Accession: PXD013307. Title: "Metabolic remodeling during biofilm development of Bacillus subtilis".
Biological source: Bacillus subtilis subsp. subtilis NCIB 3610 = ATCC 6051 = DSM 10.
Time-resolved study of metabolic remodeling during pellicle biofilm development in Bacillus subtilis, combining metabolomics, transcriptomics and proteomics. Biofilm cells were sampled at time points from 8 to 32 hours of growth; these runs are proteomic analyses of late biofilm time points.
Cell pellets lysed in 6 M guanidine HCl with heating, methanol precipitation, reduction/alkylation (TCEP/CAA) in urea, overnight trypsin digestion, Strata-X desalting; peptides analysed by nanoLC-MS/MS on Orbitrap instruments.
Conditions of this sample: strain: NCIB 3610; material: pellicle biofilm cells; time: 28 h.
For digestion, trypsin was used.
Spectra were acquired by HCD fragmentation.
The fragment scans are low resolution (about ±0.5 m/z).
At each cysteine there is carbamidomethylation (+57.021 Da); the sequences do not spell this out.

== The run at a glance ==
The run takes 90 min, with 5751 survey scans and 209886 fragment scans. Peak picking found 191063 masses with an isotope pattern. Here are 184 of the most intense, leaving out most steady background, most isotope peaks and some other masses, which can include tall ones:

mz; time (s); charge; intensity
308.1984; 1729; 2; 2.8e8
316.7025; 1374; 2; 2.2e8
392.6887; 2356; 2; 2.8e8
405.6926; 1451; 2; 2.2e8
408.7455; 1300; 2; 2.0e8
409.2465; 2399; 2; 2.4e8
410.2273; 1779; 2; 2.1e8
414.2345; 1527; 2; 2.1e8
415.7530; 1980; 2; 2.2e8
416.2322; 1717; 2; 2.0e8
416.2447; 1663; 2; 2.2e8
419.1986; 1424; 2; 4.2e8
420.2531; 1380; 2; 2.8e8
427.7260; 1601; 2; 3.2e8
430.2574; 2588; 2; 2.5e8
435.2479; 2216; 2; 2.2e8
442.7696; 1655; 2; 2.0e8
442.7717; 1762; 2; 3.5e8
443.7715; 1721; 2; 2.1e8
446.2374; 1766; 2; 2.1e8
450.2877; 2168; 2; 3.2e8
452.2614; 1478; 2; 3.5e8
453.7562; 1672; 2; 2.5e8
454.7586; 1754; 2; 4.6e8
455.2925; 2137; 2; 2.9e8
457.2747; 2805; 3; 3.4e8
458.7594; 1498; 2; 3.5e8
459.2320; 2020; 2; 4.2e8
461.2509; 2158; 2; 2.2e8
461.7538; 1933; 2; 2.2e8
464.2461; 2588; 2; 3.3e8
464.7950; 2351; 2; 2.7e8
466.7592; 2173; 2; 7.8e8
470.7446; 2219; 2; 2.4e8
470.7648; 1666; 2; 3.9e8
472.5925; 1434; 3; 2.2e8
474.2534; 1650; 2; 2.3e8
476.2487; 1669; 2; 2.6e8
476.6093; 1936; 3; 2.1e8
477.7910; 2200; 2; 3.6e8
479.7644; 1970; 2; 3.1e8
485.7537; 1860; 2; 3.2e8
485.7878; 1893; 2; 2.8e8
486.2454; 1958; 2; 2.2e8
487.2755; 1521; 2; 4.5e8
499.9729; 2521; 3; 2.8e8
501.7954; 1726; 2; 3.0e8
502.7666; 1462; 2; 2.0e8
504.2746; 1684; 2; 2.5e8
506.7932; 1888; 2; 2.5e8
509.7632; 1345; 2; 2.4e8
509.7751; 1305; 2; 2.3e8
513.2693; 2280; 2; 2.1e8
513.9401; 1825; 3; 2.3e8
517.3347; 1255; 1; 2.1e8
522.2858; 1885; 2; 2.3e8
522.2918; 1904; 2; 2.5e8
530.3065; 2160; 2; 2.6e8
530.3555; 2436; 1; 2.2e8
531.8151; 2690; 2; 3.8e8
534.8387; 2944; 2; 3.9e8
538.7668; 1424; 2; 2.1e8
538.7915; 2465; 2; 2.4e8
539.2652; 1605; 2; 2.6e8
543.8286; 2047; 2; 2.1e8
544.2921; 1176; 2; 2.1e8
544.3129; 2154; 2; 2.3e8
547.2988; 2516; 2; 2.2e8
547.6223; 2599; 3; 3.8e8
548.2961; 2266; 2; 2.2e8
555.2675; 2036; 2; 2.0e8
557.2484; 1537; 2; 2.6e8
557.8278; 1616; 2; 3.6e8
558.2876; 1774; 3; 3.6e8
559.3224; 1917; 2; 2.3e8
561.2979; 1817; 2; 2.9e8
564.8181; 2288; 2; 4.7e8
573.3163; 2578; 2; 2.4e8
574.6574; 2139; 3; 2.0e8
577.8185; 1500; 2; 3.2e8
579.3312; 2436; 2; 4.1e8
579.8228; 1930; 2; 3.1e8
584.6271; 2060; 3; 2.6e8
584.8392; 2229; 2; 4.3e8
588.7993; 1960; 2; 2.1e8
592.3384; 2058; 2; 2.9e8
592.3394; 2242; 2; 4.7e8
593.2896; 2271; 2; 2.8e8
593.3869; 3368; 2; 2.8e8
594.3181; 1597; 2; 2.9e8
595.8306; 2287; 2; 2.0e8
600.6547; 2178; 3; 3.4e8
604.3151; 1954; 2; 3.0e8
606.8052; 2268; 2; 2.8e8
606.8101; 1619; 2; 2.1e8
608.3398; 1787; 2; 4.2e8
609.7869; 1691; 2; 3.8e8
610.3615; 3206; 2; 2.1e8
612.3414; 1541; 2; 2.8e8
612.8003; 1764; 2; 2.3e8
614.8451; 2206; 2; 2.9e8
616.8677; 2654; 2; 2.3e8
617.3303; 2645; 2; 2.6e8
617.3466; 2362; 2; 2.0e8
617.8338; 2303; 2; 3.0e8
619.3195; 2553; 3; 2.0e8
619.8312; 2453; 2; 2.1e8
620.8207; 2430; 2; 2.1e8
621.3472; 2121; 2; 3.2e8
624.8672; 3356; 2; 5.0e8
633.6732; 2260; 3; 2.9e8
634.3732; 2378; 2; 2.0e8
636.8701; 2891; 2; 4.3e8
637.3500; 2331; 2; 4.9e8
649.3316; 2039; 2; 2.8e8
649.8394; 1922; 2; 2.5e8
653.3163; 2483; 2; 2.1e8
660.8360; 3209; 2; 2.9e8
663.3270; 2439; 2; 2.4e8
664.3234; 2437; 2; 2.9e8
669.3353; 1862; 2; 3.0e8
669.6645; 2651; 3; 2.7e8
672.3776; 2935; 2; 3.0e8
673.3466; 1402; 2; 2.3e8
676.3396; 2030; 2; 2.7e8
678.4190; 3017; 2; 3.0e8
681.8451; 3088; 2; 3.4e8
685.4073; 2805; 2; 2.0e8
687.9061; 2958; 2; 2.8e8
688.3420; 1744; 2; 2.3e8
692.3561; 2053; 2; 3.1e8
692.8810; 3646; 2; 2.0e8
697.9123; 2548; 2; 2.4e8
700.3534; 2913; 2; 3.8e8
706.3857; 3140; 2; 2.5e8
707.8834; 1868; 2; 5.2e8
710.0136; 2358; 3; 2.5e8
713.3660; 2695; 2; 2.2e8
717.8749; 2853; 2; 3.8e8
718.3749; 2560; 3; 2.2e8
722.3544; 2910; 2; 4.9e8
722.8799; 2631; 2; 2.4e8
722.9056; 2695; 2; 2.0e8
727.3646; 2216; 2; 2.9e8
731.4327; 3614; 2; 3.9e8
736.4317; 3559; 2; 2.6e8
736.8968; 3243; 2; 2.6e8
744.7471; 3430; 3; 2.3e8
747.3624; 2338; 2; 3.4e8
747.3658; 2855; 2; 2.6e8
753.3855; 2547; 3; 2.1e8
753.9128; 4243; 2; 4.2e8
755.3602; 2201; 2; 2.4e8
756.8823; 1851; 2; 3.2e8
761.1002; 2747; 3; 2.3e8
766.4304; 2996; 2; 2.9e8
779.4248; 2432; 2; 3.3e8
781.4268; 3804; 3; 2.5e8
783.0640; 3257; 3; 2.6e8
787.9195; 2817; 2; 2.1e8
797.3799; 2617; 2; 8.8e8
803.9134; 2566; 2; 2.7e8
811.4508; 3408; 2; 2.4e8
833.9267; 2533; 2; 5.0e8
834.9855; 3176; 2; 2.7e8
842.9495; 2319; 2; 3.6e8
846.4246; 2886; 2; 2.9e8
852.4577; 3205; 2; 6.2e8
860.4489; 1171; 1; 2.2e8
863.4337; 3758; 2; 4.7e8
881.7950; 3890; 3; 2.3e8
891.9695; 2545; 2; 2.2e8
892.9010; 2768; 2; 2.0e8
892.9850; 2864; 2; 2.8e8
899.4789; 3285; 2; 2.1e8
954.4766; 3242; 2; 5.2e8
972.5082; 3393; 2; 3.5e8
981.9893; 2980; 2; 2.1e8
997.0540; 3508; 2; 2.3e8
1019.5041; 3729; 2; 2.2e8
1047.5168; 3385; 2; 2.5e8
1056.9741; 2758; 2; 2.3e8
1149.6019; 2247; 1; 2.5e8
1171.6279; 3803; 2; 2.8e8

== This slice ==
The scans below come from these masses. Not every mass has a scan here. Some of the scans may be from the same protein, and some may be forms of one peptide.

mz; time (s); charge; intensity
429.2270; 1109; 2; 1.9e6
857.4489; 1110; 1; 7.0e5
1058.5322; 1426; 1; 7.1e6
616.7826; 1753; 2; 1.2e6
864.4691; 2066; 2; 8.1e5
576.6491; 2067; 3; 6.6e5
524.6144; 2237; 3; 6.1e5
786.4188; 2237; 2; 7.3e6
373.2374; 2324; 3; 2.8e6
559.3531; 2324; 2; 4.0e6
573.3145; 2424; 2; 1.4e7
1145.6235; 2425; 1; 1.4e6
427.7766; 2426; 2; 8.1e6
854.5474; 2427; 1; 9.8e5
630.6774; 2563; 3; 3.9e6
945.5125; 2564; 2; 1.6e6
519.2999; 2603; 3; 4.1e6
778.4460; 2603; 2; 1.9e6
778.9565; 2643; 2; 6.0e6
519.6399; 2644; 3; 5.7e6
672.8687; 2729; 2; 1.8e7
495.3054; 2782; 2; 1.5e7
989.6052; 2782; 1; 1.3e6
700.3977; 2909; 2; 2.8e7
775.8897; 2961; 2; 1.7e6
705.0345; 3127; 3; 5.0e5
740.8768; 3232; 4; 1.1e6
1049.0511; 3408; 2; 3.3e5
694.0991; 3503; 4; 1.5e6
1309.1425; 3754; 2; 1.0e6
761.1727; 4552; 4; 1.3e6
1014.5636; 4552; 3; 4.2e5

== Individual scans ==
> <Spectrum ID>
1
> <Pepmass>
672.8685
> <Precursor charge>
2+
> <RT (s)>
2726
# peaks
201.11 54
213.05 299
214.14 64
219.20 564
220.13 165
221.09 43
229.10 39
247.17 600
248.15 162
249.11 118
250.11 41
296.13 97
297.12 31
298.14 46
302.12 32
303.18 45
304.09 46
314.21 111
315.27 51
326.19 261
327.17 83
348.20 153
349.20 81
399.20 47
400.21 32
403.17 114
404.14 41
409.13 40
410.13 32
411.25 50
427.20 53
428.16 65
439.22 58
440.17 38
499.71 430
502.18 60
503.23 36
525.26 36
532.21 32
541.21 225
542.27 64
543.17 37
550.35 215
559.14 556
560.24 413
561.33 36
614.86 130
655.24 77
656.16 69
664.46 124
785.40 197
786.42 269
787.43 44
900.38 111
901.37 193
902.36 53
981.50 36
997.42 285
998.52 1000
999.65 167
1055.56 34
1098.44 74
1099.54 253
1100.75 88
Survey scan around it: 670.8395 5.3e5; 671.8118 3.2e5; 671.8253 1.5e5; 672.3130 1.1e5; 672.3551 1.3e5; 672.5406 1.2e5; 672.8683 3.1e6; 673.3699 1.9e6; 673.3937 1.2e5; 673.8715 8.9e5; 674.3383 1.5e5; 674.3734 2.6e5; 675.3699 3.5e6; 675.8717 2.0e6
Labelled peaks: 403.17 [y3 +NNR]; 502.18 [y4 +V]; 559.14 [y5 +G]; 785.40 [y7 +IL]; 900.38 [y8 +D]; 997.42 [y9 +P]; 499.71 [y9^2+]; 247.17 [b2 +VF]; 348.20 [b3 +T]; 786.42 [b7]; 541.21 [y5-H2O]; 229.10 [b2-H2O]; 427.20 [b4-H2O]; 219.20 [a2]; 532.21 [a5]; 404.14 [y3 M+1]; 787.43 [b7 M+1]
Potential peptides: {"VFTPDILGVNNR": 0.99}

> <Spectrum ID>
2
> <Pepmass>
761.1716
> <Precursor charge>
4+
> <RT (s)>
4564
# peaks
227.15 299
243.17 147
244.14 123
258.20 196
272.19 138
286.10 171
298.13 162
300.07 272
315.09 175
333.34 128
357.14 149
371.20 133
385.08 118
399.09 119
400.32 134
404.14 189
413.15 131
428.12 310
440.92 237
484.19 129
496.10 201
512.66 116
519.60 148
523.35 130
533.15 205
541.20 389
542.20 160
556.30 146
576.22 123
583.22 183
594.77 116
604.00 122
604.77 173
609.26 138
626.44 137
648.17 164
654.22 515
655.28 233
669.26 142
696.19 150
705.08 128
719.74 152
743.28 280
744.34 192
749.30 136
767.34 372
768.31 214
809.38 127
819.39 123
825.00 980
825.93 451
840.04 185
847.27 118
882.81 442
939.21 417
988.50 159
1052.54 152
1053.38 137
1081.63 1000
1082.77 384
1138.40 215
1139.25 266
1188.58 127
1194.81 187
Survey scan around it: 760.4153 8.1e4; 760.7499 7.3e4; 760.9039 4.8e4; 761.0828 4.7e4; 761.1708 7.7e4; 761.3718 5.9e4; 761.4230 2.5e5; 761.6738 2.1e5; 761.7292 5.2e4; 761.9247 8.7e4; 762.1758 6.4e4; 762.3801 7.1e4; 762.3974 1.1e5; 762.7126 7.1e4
Labelled peaks: 404.14 [y4]; 533.15 [y5 +E]; 809.38 [y7 +YL]; 1188.58 [y10 +HEL]; 594.77 [y10^2+]; 719.74 [y12^2+ +HL]; 825.00 [y14^2+ +PL]; 882.81 [y15^2+ +D]; 939.21 [y16^2+ +L]; 988.50 [y17^2+ +V]; 1081.63 [y19^2+ +GE]; 1194.81 [y21^2+ +LI]; 357.14 [b4]; 428.12 [b5 +A]; 541.20 [b6 +I]; 654.22 [b7 +L]; 767.34 [b8 +L]; 315.09 [y3-H2O]; 542.20 [b6 M+1]; 655.28 [b7 M+1]; 768.31 [b8 M+1]
Potential peptides: {"IGADAILLIGEVLDPLHLHELYLEAGEK": 0.99}

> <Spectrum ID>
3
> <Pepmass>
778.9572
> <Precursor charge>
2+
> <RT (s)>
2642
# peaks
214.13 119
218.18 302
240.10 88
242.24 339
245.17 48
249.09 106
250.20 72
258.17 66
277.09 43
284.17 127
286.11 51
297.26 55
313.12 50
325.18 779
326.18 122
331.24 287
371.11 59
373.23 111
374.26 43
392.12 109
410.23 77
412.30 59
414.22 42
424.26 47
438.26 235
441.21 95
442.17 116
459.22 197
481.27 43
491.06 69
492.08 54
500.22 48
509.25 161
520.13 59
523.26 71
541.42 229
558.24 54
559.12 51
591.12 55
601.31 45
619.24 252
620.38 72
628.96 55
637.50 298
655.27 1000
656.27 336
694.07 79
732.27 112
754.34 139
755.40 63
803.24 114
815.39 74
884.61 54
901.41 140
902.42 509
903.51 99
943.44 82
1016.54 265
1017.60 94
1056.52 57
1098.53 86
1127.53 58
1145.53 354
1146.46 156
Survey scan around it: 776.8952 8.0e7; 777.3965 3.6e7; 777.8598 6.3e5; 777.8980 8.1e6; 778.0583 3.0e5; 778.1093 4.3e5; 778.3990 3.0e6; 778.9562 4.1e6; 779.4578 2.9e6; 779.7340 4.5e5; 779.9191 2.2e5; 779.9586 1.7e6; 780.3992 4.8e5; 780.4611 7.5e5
Labelled peaks: 218.18 [y2 +AK]; 331.24 [y3 +I]; 459.22 [y4 +Q]; 558.24 [y5 +V]; 655.27 [y6 +P]; 754.34 [y7 +V]; 901.41 [y8 +F]; 1016.54 [y9 +D]; 1145.53 [y10 +E]; 694.07 [y12^2+ +IK]; 284.17 [b3 +GLI]; 412.30 [b4 +K]; 803.24 [b7 +EDF]; 902.42 [b8 +V]; 1098.53 [b10 +PV]; 313.12 [y3-H2O]; 441.21 [y4-H2O]; 442.17 [y4-NH3]; 1127.53 [y10-H2O]; 523.26 [b5-H2O]; 637.50 [y11^2+ or y6-H2O]; 755.40 [y7 M+1]; 903.51 [b8 M+1]; 1017.60 [y9 M+1]; 1146.46 [y10 M+1]
Potential peptides: {"GLIKEDFVPVQIAK": 0.99}

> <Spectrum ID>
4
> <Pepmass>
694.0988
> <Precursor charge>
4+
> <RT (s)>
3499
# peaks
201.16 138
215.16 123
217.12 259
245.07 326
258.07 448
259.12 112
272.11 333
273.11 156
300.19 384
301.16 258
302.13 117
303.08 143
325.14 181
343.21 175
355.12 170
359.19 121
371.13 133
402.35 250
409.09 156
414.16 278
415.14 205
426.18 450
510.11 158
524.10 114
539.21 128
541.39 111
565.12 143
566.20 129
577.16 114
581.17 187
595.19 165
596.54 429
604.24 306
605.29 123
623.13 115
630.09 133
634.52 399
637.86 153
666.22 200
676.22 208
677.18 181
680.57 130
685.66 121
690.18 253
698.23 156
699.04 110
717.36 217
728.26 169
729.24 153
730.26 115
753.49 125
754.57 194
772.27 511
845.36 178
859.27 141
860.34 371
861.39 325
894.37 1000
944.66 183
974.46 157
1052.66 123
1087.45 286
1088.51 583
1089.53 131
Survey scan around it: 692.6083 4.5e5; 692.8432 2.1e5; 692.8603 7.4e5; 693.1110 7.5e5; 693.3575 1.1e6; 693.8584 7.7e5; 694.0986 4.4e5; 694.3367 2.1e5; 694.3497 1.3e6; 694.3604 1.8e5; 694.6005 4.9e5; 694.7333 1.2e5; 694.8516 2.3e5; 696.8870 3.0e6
Labelled peaks: 303.08 [y2 +KR]; 402.35 [y3 +V]; 604.24 [y5 +SD]; 717.36 [y6 +L]; 359.19 [y6^2+]; 541.39 [y9^2+ +NSY]; 634.52 [y11^2+ +GE]; 698.23 [y12^2+ +Q]; 772.27 [y13^2+ +F]; 845.36 [y14^2+ +F]; 894.37 [y15^2+ +P]; 596.54 [y15^3+]; 944.66 [y16^2+ +T]; 630.09 [y16^3+]; 1052.66 [y18^2+ +TD]; 258.07 [b3 +ADA]; 371.13 [b4 +I]; 539.21 [b6-H2O]; 605.29 [y5 M+1]
Potential peptides: {"ADAISVLTDTPFFQGENSYLSDVKR": 0.50, "ADALSVLTDTPFFQGENSYLSDVKR": 0.50}

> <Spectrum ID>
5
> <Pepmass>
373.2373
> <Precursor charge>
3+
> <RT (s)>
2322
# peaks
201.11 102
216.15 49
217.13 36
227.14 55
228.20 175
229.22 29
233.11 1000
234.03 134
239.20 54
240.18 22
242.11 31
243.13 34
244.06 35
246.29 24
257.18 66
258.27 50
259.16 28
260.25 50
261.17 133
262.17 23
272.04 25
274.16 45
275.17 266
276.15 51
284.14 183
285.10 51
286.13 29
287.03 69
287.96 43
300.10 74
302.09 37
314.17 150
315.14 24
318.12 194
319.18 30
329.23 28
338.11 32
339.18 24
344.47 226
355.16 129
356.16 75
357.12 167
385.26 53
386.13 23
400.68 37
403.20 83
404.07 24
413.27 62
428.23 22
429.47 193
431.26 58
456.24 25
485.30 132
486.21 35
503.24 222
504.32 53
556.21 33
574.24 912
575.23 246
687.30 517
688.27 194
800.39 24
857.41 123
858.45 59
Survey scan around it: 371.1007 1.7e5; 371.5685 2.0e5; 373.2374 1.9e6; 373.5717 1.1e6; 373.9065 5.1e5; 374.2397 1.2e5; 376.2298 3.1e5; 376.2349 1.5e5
Labelled peaks: 275.17 [y2 +KK]; 503.24 [y4 +EV]; 574.24 [y5 +A]; 687.30 [y6 +I]; 344.47 [y6^2+]; 800.39 [y7 +L]; 400.68 [y7^2+]; 857.41 [y8 +G]; 429.47 [y8^2+]; 261.17 [b2 +FI]; 318.12 [b3 +G]; 431.26 [b4 +L]; 357.12 [y3-NH3]; 300.10 [b3-H2O]; 233.11 [a2]; 403.20 [a4]; 504.32 [y4 M+1]; 575.23 [y5 M+1]; 688.27 [y6 M+1]; 858.45 [y8 M+1]
Potential peptides: {"FIGLIAEVKK": 0.99}

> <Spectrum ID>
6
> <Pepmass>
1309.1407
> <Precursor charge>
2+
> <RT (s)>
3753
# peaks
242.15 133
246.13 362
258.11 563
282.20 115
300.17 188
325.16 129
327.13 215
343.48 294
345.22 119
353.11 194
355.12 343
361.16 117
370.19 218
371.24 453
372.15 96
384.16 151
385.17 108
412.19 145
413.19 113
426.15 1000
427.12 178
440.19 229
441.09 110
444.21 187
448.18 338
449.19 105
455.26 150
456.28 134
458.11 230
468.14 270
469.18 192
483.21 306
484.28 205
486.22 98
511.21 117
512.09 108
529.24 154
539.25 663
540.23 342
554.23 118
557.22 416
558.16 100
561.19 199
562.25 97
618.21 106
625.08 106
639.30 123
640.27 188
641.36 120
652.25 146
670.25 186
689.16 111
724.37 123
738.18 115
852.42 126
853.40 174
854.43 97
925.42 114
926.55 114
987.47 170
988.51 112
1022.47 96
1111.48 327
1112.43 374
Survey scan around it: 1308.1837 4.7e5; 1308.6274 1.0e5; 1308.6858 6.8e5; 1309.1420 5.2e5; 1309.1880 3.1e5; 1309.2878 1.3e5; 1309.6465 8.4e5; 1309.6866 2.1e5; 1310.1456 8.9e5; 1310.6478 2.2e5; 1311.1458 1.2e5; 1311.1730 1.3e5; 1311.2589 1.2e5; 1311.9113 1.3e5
Labelled peaks: 246.13 [y2 +VK]; 361.16 [y3 +D]; 448.18 [y4 +S]; 561.19 [y5 +L]; 724.37 [y6 +Y]; 925.42 [y8 +NS]; 1111.48 [y10 +GE]; 258.11 [b3 +ADA]; 371.24 [b4 +I]; 458.11 [b5 +S]; 557.22 [b6 +V]; 670.25 [b7 +L]; 987.47 [b10 +TDT]; 353.11 [b4-H2O]; 440.19 [b5-H2O]; 539.25 [b6-H2O]; 652.25 [b7-H2O]; 529.24 [a6]; 372.15 [b4 M+1]; 449.19 [y4 M+1]; 558.16 [b6 M+1]; 562.25 [y5 M+1]; 988.51 [b10 M+1]
Potential peptides: {"ADAISVLTDTPFFQGENSYLSDVK": 0.50, "ADALSVLTDTPFFQGENSYLSDVK": 0.50}

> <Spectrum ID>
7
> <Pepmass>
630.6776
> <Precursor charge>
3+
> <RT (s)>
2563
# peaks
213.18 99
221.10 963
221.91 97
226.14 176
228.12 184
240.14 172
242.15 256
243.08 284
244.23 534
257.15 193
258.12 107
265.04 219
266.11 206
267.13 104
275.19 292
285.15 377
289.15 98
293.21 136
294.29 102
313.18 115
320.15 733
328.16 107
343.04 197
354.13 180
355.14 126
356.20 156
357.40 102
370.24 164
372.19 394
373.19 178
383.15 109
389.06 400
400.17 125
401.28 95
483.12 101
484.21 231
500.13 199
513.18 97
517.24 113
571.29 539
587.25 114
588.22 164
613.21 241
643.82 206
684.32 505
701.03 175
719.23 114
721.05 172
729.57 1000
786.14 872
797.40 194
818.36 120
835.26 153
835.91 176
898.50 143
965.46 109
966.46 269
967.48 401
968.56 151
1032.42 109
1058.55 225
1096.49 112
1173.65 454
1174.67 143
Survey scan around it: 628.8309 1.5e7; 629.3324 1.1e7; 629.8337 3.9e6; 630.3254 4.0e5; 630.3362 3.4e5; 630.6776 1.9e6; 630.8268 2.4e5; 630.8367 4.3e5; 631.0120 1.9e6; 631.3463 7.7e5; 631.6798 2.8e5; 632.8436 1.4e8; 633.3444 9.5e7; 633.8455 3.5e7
Labelled peaks: 244.23 [y2 +PK]; 372.19 [y3 +K]; 500.13 [y4 +Q]; 571.29 [y5 +A]; 684.32 [y6 +I]; 797.40 [y7 +I]; 898.50 [y8 +T]; 1058.55 [y9 +C]; 1173.65 [y10 +D]; 643.82 [y11^2+ +I]; 701.03 [y12^2+ +N]; 729.57 [y13^2+ +G]; 786.14 [y14^2+ +L]; 835.91 [y15^2+ +V]; 221.10 [b2 +GY]; 320.15 [b3 +V]; 226.14 [y2-H2O]; 587.25 [y10^2+ or b6-NH3]; 1174.67 [y10 M+1]
Potential peptides: {"GYVLGNIDCTIIAQKPK": 0.99}

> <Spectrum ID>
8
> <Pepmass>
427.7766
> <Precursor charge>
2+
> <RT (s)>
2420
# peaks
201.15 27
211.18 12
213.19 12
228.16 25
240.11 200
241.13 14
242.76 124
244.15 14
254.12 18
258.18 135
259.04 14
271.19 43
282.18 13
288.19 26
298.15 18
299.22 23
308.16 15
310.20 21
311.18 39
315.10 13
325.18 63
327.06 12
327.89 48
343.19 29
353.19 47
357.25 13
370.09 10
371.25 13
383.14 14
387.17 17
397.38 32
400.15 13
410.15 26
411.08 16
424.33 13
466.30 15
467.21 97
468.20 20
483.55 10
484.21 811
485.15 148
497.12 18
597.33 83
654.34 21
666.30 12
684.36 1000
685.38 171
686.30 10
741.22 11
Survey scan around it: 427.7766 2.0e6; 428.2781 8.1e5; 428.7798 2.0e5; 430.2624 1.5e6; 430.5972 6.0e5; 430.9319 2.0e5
Labelled peaks: 288.19 [y2 +LR]; 484.21 [y4 +PV]; 242.76 [y4^2+]; 597.33 [y5 +I]; 299.22 [y5^2+]; 684.36 [y6 +S]; 258.18 [b3 +AVS]; 468.20 [b5 +IP]; 271.19 [y2-NH3]; 467.21 [y4-NH3]; 240.11 [b3-H2O]; 353.19 [b4-H2O]; 485.15 [y4 M+1]; 685.38 [y6 M+1]
Potential peptides: {"AVSIPVLR": 0.99}

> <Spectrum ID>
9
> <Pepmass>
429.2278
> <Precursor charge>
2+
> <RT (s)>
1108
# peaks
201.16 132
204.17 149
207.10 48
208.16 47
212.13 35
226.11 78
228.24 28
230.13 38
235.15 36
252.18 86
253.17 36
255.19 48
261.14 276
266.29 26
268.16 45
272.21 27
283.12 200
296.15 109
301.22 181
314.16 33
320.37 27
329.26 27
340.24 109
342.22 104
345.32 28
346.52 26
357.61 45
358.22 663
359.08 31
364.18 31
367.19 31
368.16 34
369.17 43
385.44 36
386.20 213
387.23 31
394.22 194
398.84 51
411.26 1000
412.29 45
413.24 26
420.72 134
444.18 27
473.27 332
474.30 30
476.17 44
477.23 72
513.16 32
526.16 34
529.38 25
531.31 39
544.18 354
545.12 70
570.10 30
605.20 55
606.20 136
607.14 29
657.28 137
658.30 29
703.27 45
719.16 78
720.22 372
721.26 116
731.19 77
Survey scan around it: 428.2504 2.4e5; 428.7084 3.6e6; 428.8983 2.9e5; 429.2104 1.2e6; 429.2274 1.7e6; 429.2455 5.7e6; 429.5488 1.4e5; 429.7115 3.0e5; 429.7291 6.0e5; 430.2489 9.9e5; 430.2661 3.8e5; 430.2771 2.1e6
Labelled peaks: 386.20 [y3 +PNR]; 473.27 [y4 +S]; 544.18 [y5 +A]; 657.28 [y6 +L]; 201.16 [b2 +EA]; 314.16 [b3 +L]; 369.17 [y3-NH3]; 296.15 [b3-H2O]; 367.19 [b4-H2O]; 387.23 [y3 M+1]; 474.30 [y4 M+1]; 545.12 [y5 M+1]; 658.30 [y6 M+1]
Potential peptides: {"EALASPNR": 0.98}

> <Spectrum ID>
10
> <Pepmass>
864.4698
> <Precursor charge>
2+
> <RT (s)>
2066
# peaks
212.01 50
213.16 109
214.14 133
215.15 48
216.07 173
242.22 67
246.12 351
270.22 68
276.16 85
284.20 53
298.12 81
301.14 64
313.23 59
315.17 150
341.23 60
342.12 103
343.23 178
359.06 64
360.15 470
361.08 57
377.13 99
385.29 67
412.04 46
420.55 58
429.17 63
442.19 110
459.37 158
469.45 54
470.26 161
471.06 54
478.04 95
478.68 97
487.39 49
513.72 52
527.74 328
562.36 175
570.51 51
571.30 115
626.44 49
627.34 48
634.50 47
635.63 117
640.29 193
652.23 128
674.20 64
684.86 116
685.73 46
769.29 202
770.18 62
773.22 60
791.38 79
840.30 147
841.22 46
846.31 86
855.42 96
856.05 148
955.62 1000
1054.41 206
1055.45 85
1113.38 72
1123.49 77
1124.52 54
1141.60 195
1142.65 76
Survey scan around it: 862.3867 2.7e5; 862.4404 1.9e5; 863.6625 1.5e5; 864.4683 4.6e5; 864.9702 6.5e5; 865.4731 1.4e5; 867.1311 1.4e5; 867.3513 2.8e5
Labelled peaks: 246.12 [y2 +VK]; 360.15 [y3 +N]; 459.37 [y4 +V]; 674.20 [y6 +SQ]; 773.22 [y7 +V]; 270.22 [b2 +RI]; 341.23 [b3 +A]; 470.26 [b4 +E]; 640.29 [b6 +GL]; 769.29 [b7 +E]; 840.30 [b8 +A]; 955.62 [b9 +D]; 1054.41 [b10 +V]; 527.74 [b10^2+]; 1141.60 [b11 +S]; 571.30 [b11^2+]; 684.86 [b13^2+ +QV]; 342.12 [y3-H2O]; 343.23 [y3-NH3]; 1123.49 [b11-H2O]; 242.22 [a2]; 313.23 [a3]; 442.19 [a4 or y4-NH3]; 855.42 [precursor-H2O^2+]; 361.08 [y3 M+1]; 770.18 [b7 M+1]; 841.22 [b8 M+1]; 1055.45 [b10 M+1]; 1142.65 [b11 M+1]
Potential peptides: {"RIAEGLEADVSQVNVK": 0.99}

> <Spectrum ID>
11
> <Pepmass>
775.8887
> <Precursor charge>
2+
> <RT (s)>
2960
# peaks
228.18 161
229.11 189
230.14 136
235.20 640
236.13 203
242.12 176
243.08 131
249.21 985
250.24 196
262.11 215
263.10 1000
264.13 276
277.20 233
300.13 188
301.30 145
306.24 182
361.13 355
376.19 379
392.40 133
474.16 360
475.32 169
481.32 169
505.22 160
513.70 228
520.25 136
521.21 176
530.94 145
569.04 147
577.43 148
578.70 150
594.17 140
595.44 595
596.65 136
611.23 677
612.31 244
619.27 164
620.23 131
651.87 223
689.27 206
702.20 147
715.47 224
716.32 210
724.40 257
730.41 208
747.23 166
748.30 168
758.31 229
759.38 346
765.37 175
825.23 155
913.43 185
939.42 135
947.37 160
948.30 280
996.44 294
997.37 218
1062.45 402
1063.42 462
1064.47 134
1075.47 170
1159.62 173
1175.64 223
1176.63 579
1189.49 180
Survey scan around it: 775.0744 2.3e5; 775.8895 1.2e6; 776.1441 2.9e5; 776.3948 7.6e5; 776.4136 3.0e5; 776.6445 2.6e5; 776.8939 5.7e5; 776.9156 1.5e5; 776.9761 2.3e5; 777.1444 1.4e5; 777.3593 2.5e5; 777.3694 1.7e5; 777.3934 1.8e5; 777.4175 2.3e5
Labelled peaks: 262.11 [y2 +SR]; 520.25 [y4 +EE]; 619.27 [y5 +V]; 747.23 [y6 +Q]; 947.37 [y8 +SL]; 474.16 [y8^2+]; 1062.45 [y9 +D]; 1175.64 [y10 +I]; 263.10 [b2 +DF]; 376.19 [b3 +I]; 235.20 [a2]
Potential peptides: {"DFIIDSLQVEESR": 0.99}

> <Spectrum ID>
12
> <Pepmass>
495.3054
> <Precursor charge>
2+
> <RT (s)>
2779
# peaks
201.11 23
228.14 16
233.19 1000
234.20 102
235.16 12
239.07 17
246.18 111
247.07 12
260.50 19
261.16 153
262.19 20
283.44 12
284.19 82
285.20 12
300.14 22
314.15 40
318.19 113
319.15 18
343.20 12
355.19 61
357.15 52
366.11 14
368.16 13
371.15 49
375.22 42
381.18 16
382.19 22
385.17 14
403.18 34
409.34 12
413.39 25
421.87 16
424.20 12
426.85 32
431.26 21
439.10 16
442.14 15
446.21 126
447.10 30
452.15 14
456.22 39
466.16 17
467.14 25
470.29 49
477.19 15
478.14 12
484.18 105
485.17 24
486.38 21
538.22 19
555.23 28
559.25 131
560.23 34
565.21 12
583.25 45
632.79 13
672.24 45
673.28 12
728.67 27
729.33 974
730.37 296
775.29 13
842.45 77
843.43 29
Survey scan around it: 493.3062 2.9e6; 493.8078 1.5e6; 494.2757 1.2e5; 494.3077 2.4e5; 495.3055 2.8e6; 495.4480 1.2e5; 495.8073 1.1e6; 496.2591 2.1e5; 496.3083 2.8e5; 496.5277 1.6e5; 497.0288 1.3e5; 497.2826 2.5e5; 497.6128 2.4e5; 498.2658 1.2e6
Relative to scan 5, the neutral mass is about 128.09 Da lighter. The peaks in common include scan 5's b2, b3 and b4. Moved by the same mass: scan 5's y4 to 375.22 (y3 here), y5 to 446.21 (y4 here), y6 to 559.25 (y5 here), y8 to 729.33 (y7 here).
Labelled peaks: 246.18 [y2 +VK]; 375.22 [y3 +E]; 446.21 [y4 +A]; 559.25 [y5 +I]; 729.33 [y7 +GL]; 842.45 [y8 +I]; 261.16 [b2 +FI]; 318.19 [b3 +G]; 431.26 [b4 +L]; 843.43 [b8]; 357.15 [y3-H2O]; 300.14 [b3-H2O]; 233.19 [a2]; 403.18 [a4]; 447.10 [y4 M+1]; 560.23 [y5 M+1]; 730.37 [y7 M+1]
Potential peptides: {"FIGLIAEVK": 0.99}

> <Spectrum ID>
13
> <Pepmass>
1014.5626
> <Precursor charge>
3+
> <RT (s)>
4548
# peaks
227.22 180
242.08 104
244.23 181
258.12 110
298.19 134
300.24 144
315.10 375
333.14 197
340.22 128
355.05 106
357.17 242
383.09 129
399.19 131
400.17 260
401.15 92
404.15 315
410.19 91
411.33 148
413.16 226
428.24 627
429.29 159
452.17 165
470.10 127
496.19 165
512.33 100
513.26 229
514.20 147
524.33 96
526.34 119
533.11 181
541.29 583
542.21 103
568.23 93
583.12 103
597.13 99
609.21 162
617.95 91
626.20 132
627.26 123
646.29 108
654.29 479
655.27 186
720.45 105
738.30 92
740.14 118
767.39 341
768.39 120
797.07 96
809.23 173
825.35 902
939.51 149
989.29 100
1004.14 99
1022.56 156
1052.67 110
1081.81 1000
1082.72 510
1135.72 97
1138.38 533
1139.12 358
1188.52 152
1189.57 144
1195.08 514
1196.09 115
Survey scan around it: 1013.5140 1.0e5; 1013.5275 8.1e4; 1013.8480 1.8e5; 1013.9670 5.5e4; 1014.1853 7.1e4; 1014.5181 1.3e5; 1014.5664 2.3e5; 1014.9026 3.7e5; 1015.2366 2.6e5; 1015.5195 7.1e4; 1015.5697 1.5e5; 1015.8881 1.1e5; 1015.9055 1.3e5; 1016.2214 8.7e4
Same neutral mass as scan 2, in a different charge state and at about the same time. The peaks in common include scan 2's b8, y4, y5, y7, y10, y14^2+, y19^2+ and y21^2+.
Labelled peaks: 333.14 [y3 +GEK]; 404.15 [y4 +A]; 533.11 [y5 +E]; 646.29 [y6 +L]; 809.23 [y7 +Y]; 526.34 [y9^2+ +EL]; 1188.52 [y10 +H]; 825.35 [y14^2+]; 1081.81 [y19^2+]; 1138.38 [y20^2+ +I]; 1195.08 [y21^2+ +L]; 242.08 [b3 +IGA]; 357.17 [b4 +D]; 428.24 [b5 +A]; 541.29 [b6 +I]; 654.29 [b7 +L]; 767.39 [b8 +L]; 258.12 [y2-H2O]; 315.10 [y3-H2O]; 410.19 [b5-H2O]; 400.17 [a5]; 513.26 [a6]; 429.29 [b5 M+1]; 542.21 [b6 M+1]; 655.27 [b7 M+1]; 768.39 [b8 M+1]; 1189.57 [y10 M+1]
Potential peptides: {"IGADAILLIGEVLDPLHLHELYLEAGEK": 0.99}

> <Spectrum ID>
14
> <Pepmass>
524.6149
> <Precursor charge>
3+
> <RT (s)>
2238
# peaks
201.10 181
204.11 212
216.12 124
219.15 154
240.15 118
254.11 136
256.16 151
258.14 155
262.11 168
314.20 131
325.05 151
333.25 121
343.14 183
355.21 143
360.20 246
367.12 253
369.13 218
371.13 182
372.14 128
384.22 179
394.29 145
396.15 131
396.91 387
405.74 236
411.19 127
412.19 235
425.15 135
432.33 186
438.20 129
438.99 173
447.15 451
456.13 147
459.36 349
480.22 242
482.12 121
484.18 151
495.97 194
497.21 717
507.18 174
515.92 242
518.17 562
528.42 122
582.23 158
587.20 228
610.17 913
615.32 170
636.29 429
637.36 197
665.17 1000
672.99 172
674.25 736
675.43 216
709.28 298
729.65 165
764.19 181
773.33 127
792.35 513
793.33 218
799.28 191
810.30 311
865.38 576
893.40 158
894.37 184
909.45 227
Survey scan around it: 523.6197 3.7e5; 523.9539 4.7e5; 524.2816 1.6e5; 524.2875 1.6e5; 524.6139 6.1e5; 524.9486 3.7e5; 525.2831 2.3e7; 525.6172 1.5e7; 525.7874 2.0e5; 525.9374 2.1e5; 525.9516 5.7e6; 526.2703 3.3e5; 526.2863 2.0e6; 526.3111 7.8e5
Compared with scan 10, the neutral mass is about 156.10 Da lighter. Shared peaks include scan 10's y3, y4, y6 and y7. Shifted by that mass: that scan's b4 to 314.20 (b3 here), b6 to 484.18 (b5 here), b9 to 799.28 (b8 here).
Labelled peaks: 360.20 [y3 +NVK]; 459.36 [y4 +V]; 587.20 [y5 +Q]; 674.25 [y6 +S]; 773.33 [y7 +V]; 480.22 [y9^2+ +AD]; 314.20 [b3 +IAE]; 371.13 [b4 +G]; 484.18 [b5 +L]; 799.28 [b8 +EAD]; 675.43 [y6 M+1]
Potential peptides: {"IAEGLEADVSQVNVK": 0.99}

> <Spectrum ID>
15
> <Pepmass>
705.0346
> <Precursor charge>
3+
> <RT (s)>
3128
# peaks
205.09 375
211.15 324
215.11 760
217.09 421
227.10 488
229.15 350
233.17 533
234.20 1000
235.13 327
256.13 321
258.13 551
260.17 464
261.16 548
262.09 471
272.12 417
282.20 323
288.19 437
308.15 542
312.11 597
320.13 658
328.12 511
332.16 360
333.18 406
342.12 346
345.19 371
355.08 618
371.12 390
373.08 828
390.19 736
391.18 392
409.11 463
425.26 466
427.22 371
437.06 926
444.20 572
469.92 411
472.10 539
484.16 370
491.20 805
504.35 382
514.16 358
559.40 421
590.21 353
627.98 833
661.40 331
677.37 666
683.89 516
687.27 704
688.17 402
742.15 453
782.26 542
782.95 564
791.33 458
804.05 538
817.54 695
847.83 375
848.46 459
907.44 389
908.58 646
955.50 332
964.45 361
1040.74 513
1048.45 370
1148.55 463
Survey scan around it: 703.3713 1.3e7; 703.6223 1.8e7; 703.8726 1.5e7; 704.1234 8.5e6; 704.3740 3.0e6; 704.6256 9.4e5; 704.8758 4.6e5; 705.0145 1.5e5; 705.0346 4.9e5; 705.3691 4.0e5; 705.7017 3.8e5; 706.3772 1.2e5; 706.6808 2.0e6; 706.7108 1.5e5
Labelled peaks: 260.17 [y2 +LK]; 559.40 [y10^2+]; 627.98 [y11^2+ +H]; 677.37 [y12^2+ +V]; 791.33 [y14^2+ +VE]; 848.46 [y15^2+ +L]; 955.50 [y17^2+ +DV]; 205.09 [b2 +GM[Oxidation]]; 320.13 [b3 +D]
Potential peptides: {"GM[Oxidation]DVLVEVHDASTLEQILK": 0.99}

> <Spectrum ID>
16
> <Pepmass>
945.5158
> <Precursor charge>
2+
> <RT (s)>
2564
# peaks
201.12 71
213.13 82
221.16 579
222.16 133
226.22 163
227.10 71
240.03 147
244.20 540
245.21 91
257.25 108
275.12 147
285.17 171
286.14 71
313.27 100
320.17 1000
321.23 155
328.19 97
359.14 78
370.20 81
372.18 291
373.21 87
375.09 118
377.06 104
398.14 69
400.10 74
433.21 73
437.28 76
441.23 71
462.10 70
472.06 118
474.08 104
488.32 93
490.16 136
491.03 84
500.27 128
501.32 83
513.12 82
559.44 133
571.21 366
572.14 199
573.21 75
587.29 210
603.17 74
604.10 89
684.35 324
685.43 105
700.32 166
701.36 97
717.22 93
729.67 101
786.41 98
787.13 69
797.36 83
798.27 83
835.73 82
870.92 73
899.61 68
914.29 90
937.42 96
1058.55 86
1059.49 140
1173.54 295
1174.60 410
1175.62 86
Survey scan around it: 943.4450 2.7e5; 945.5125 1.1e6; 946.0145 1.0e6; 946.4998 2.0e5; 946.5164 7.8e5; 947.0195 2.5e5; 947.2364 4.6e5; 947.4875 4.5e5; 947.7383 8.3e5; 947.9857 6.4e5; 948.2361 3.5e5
The same neutral mass as scan 7, in a different charge state and at about the same time. Shared peaks include scan 7's y2, y3, y4, y5, y6, y7, y9 and y10.
Labelled peaks: 244.20 [y2 +PK]; 372.18 [y3 +K]; 500.27 [y4 +Q]; 571.21 [y5 +A]; 684.35 [y6 +I]; 797.36 [y7 +I]; 1058.55 [y9 +CT]; 1173.54 [y10 +D]; 221.16 [b2 +GY]; 320.17 [b3 +V]; 433.21 [b4 +L]; 490.16 [b5 +G]; 604.10 [b6 +N]; 717.22 [b7 +I]; 700.32 [b7-NH3]; 462.10 [a5]; 587.29 [b6-NH3 or y10^2+]; 373.21 [y3 M+1]; 685.43 [y6 M+1]; 701.36 [b7-NH3 M+1]
Potential peptides: {"GYVLGNIDCTIIAQKPK": 0.99}

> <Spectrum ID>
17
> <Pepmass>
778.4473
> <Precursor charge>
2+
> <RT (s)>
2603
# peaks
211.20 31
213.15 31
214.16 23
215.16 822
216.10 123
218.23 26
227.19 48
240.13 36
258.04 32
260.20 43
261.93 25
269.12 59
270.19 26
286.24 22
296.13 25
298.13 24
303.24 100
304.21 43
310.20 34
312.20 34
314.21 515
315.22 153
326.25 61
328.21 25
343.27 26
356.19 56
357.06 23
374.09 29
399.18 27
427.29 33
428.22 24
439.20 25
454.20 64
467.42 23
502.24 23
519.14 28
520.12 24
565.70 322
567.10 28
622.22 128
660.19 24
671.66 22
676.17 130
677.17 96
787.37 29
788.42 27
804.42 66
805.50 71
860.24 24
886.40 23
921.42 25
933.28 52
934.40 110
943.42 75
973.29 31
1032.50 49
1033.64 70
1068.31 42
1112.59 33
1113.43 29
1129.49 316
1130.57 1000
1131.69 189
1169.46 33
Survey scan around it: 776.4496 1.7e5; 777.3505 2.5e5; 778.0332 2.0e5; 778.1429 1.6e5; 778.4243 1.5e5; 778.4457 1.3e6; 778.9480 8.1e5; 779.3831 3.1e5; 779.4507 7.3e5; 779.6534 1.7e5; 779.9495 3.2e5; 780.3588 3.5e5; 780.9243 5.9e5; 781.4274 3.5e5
Labelled peaks: 303.24 [y2 +KR]; 676.17 [y5 +PFE]; 804.42 [y6 +Q]; 1032.50 [y8 +VE]; 1129.49 [y9 +P]; 565.70 [y9^2+]; 622.22 [y10^2+ +L]; 215.16 [b2 +TL]; 314.21 [b3 +V]; 427.29 [b4 +L]; 787.37 [y6-NH3]; 1112.59 [y9-NH3]; 296.13 [b3-H2O]; 399.18 [a4]; 1113.43 [y9-NH3 M+1]
Potential peptides: {"TLVLPVEQPFEKR": 0.99}

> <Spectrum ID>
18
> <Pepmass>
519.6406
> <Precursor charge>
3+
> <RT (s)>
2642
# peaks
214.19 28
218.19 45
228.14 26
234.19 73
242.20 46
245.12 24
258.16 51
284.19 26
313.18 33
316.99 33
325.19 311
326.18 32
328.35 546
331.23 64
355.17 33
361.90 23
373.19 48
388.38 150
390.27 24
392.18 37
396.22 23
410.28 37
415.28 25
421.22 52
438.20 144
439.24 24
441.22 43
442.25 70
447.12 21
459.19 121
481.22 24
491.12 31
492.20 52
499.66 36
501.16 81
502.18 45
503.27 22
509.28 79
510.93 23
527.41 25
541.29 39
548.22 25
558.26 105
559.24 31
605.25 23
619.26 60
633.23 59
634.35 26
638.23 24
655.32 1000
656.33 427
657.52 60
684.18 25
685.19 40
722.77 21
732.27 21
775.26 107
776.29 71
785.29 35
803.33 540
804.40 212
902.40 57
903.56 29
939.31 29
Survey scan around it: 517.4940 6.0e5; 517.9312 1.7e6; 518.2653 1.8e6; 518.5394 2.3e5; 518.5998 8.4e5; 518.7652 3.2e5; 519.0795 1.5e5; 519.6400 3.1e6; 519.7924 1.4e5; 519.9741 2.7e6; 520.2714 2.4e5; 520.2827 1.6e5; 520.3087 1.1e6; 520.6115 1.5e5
Same neutral mass as scan 3, at another charge and at about the same time. Shared peaks include that scan's b3, b7, b8, y3, y4, y5 and y6.
Labelled peaks: 331.23 [y3 +IAK]; 459.19 [y4 +Q]; 558.26 [y5 +V]; 655.32 [y6 +P]; 328.35 [y6^2+]; 284.19 [b3 +GLI]; 803.33 [b7]; 902.40 [b8 +V]; 313.18 [y3-H2O]; 441.22 [y4-H2O]; 785.29 [b7-H2O]; 559.24 [y5 M+1]; 804.40 [b7 M+1]; 903.56 [b8 M+1]
Potential peptides: {"GLIKEDFVPVQIAK": 0.99}

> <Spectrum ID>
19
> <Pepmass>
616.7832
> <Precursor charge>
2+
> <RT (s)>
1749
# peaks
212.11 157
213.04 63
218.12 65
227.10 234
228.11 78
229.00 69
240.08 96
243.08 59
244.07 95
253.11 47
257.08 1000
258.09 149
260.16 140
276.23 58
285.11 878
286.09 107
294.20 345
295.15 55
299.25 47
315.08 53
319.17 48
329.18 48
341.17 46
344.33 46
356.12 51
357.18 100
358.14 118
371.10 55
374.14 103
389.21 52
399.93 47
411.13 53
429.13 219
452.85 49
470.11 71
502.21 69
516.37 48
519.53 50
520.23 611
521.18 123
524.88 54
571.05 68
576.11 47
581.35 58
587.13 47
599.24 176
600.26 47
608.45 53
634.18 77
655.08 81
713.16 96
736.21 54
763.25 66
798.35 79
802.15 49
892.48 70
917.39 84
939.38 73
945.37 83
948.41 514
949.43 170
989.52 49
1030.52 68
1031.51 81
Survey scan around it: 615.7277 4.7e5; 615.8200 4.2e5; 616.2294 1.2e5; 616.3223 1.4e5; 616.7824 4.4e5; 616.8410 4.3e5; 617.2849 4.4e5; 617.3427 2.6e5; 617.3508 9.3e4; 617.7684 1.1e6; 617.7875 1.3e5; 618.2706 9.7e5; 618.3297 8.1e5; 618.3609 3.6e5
Labelled peaks: 294.20 [y2 +FK]; 520.23 [y4 +PE]; 948.41 [y8]; 285.11 [b2 +HF]; 713.16 [b6]; 357.18 [b6^2+]; 939.38 [b8 +PE]; 276.23 [y2-H2O]; 502.21 [y4-H2O]; 257.08 [a2]; 521.18 [y4 M+1]; 949.43 [y8 M+1]
Potential peptides: {"HFPDTDPEFK": 0.99}

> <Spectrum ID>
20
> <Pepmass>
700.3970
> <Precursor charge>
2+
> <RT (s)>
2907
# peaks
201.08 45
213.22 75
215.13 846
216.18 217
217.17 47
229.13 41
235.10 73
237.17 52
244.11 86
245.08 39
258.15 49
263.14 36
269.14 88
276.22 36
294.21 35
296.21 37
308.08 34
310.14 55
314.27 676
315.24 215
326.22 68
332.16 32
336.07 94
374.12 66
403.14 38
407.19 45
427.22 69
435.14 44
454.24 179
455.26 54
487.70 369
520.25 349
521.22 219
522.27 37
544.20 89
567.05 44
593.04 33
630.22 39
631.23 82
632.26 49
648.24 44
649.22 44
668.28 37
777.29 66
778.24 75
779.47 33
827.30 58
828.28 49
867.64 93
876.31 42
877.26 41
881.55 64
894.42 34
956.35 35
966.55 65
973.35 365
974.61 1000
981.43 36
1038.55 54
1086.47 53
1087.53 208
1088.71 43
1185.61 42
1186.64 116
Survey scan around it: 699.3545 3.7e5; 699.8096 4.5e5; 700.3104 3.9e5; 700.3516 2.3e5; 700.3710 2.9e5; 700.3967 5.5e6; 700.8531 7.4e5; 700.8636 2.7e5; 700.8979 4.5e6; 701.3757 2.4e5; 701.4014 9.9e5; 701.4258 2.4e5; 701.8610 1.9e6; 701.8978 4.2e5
Against scan 17, the neutral mass is about 156.10 Da lighter. The peaks in common include that scan's b2, b3 and b4. Moved by the same mass, divided by the ion's charge: that scan's y5 to 520.25 (y4 here), y6 to 648.24 (y5 here), y8 to 876.31 (y7 here), y9 to 973.35 (y8 here), y9^2+ to 487.70 (y8^2+ here).
Labelled peaks: 276.22 [y2 +EK]; 520.25 [y4 +PF]; 648.24 [y5 +Q]; 777.29 [y6 +E]; 876.31 [y7 +V]; 973.35 [y8 +P]; 487.70 [y8^2+]; 1086.47 [y9 +L]; 544.20 [y9^2+]; 1185.61 [y10 +V]; 215.13 [b2 +TL]; 314.27 [b3 +V]; 427.22 [b4 +L]; 258.15 [y2-H2O]; 630.22 [y5-H2O]; 631.23 [y5-NH3]; 956.35 [y8-NH3]; 296.21 [b3-H2O]
Potential peptides: {"TLVLPVEQPFEK": 0.99}

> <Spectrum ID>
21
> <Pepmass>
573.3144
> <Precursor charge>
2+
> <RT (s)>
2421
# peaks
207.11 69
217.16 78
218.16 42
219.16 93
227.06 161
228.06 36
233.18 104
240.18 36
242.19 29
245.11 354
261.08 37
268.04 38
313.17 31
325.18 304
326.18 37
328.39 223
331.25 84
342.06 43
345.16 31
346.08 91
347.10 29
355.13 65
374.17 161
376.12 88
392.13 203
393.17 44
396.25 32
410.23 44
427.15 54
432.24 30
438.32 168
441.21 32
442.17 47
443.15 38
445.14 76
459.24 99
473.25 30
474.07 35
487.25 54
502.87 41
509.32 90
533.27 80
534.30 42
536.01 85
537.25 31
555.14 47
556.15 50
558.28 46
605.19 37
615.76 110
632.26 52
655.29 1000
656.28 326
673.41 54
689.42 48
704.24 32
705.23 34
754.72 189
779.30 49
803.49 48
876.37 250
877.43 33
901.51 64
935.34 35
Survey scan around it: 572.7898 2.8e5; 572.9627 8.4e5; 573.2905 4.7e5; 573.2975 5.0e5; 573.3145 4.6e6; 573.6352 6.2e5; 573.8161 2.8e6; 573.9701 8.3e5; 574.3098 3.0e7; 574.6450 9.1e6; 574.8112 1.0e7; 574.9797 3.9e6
Compared with scan 3, this peptide measures about 411.29 Da lighter. Shared peaks include that scan's y2, y3, y4, y5, y6 and y8. Moved by the same mass: scan 3's b7 to 392.13 (b3 here).
Labelled peaks: 218.16 [y2 +AK]; 331.25 [y3 +I]; 459.24 [y4 +Q]; 558.28 [y5 +V]; 655.29 [y6 +P]; 328.39 [y6^2+]; 901.51 [y8 +FV]; 245.11 [b2 +ED]; 392.13 [b3 +F]; 227.06 [b2-H2O]; 374.17 [b3-H2O]; 473.25 [b4-H2O]; 217.16 [a2]; 393.17 [b3 M+1]; 656.28 [y6 M+1]
Potential peptides: {"EDFVPVQIAK": 0.99}

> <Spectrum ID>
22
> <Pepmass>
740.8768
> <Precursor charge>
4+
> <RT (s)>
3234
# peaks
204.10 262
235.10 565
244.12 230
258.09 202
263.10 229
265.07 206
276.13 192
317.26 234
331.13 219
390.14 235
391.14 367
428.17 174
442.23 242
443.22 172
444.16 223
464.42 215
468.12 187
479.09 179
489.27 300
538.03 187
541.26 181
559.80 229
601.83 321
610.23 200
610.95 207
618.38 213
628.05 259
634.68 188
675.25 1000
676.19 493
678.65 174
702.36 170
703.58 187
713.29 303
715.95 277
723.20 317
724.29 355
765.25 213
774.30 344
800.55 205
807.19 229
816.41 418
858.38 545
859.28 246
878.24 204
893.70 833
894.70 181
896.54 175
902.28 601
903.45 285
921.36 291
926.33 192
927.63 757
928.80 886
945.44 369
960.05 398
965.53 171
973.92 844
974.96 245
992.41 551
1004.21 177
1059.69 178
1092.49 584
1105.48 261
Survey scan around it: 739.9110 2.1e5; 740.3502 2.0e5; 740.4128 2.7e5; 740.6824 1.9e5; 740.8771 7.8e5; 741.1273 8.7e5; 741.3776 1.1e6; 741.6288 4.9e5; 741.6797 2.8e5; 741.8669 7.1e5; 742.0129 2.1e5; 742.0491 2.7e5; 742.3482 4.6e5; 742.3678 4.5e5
Labelled peaks: 204.10 [y2 +GK]; 317.26 [y3 +I]; 489.27 [y5 +GD]; 618.38 [y6 +E]; 675.25 [y7 +G]; 774.30 [y8 +V]; 902.28 [y10 +GA]; 1105.48 [y22^2+]; 965.53 [b10]; 800.55 [b16^2+]; 858.38 [b17^2+ +D]; 973.92 [b19^2+ +AC]; 676.19 [y7 M+1]; 903.45 [y10 M+1]
Potential peptides: {"GLLGHSDADVLLHTVADACLGAVGEGDIGK": 0.99}

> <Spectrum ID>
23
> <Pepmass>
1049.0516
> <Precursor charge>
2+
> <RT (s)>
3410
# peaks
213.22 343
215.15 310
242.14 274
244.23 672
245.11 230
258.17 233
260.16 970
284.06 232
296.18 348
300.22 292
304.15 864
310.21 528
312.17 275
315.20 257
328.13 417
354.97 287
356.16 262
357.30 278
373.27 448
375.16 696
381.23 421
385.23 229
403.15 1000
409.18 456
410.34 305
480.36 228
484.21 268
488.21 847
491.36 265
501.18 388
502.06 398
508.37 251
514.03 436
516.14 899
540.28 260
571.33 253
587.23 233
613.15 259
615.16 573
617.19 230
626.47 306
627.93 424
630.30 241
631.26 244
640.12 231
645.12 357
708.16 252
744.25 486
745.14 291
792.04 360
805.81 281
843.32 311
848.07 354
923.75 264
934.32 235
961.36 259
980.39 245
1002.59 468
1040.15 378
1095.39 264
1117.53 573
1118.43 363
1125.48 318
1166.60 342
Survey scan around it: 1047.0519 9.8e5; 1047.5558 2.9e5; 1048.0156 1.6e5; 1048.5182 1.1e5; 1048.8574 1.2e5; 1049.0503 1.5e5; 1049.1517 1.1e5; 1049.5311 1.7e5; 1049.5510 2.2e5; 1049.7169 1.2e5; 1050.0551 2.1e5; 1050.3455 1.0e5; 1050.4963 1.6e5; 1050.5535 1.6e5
Compared with scan 15, this peptide measures about 15.99 Da lighter. Shared peaks include scan 15's y2, y11^2+ and y15^2+. Moved by the same mass: scan 15's b3 to 304.15.
Labelled peaks: 260.16 [y2 +LK]; 373.27 [y3 +I]; 501.18 [y4 +Q]; 630.30 [y5 +E]; 1002.59 [y9]; 502.06 [y9^2+]; 1117.53 [y10 +D]; 627.93 [y11^2+ +H]; 848.07 [y15^2+]; 304.15 [b3 +GMD]; 403.15 [b4 +V]; 516.14 [b5 +L]; 615.16 [b6 +V]; 744.25 [b7 +E]; 843.32 [b8 +V]; 980.39 [b9 +H]; 1095.39 [b10 +D]; 1166.60 [b11 +A]; 242.14 [y2-H2O]; 484.21 [y4-NH3]; 385.23 [b4-H2O]; 587.23 [a6]; 1040.15 [precursor-H2O^2+]; 745.14 [b7 M+1]; 1118.43 [y10 M+1]
Potential peptides: {"GMDVLVEVHDASTLEQILK": 0.99}

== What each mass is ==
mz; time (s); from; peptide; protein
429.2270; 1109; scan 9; EALASPNR; trpC
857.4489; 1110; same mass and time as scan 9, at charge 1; EALASPNR; trpC
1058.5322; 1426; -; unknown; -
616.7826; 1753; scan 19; HFPDTDPEFK; ispF
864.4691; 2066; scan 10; RIAEGLEADVSQVNVK; ispF
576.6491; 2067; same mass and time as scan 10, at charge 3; RIAEGLEADVSQVNVK; ispF
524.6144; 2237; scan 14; IAEGLEADVSQVNVK; ispF
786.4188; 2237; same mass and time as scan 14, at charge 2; IAEGLEADVSQVNVK; ispF
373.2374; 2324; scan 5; FIGLIAEVKK; trpC
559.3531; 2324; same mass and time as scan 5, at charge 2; FIGLIAEVKK; trpC
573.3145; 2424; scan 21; EDFVPVQIAK; trpC
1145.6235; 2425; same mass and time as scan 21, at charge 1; EDFVPVQIAK; trpC
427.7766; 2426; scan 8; AVSIPVLR; trpC
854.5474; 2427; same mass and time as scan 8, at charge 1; AVSIPVLR; trpC
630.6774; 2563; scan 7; GYVLGNIDCTIIAQKPK; ispF
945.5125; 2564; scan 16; GYVLGNIDCTIIAQKPK; ispF
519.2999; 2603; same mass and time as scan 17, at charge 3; TLVLPVEQPFEKR; trpC
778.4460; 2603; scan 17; TLVLPVEQPFEKR; trpC
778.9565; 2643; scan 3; GLIKEDFVPVQIAK; trpC
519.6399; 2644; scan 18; GLIKEDFVPVQIAK; trpC
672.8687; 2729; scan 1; VFTPDILGVNNR; trpC
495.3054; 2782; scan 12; FIGLIAEVK; trpC
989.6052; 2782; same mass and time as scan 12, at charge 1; FIGLIAEVK; trpC
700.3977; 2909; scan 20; TLVLPVEQPFEK; trpC
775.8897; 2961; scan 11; DFIIDSLQVEESR; a variant or close relative of trpC
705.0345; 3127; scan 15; GM[Oxidation]DVLVEVHDASTLEQILK; trpC
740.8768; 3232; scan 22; GLLGHSDADVLLHTVADACLGAVGEGDIGK; ispF
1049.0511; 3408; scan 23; GMDVLVEVHDASTLEQILK; trpC
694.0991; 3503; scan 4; ADAISVLTDTPFFQGENSYLSDVKR (I or L uncertain); trpC
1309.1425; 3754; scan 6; ADAISVLTDTPFFQGENSYLSDVK (I or L uncertain); trpC
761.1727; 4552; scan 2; IGADAILLIGEVLDPLHLHELYLEAGEK; trpC
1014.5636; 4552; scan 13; IGADAILLIGEVLDPLHLHELYLEAGEK; trpC

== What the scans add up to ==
- Scans 1, 2, 3, 4, 5, 6, 8, 9, 11, 12, 13, 15, 17, 18, 20, 21 and 23: 14 peptides of Indole-3-glycerol phosphate synthase (trpC, P03964) or of its close relatives.
- Scans 7, 10, 14, 16, 19 and 22: 5 peptides of 2-C-methyl-D-erythritol 2,4-cyclodiphosphate synthase (ispF, Q06756). These scans cover residues 31-70, 89-105 and 116-131 of its 158 residues.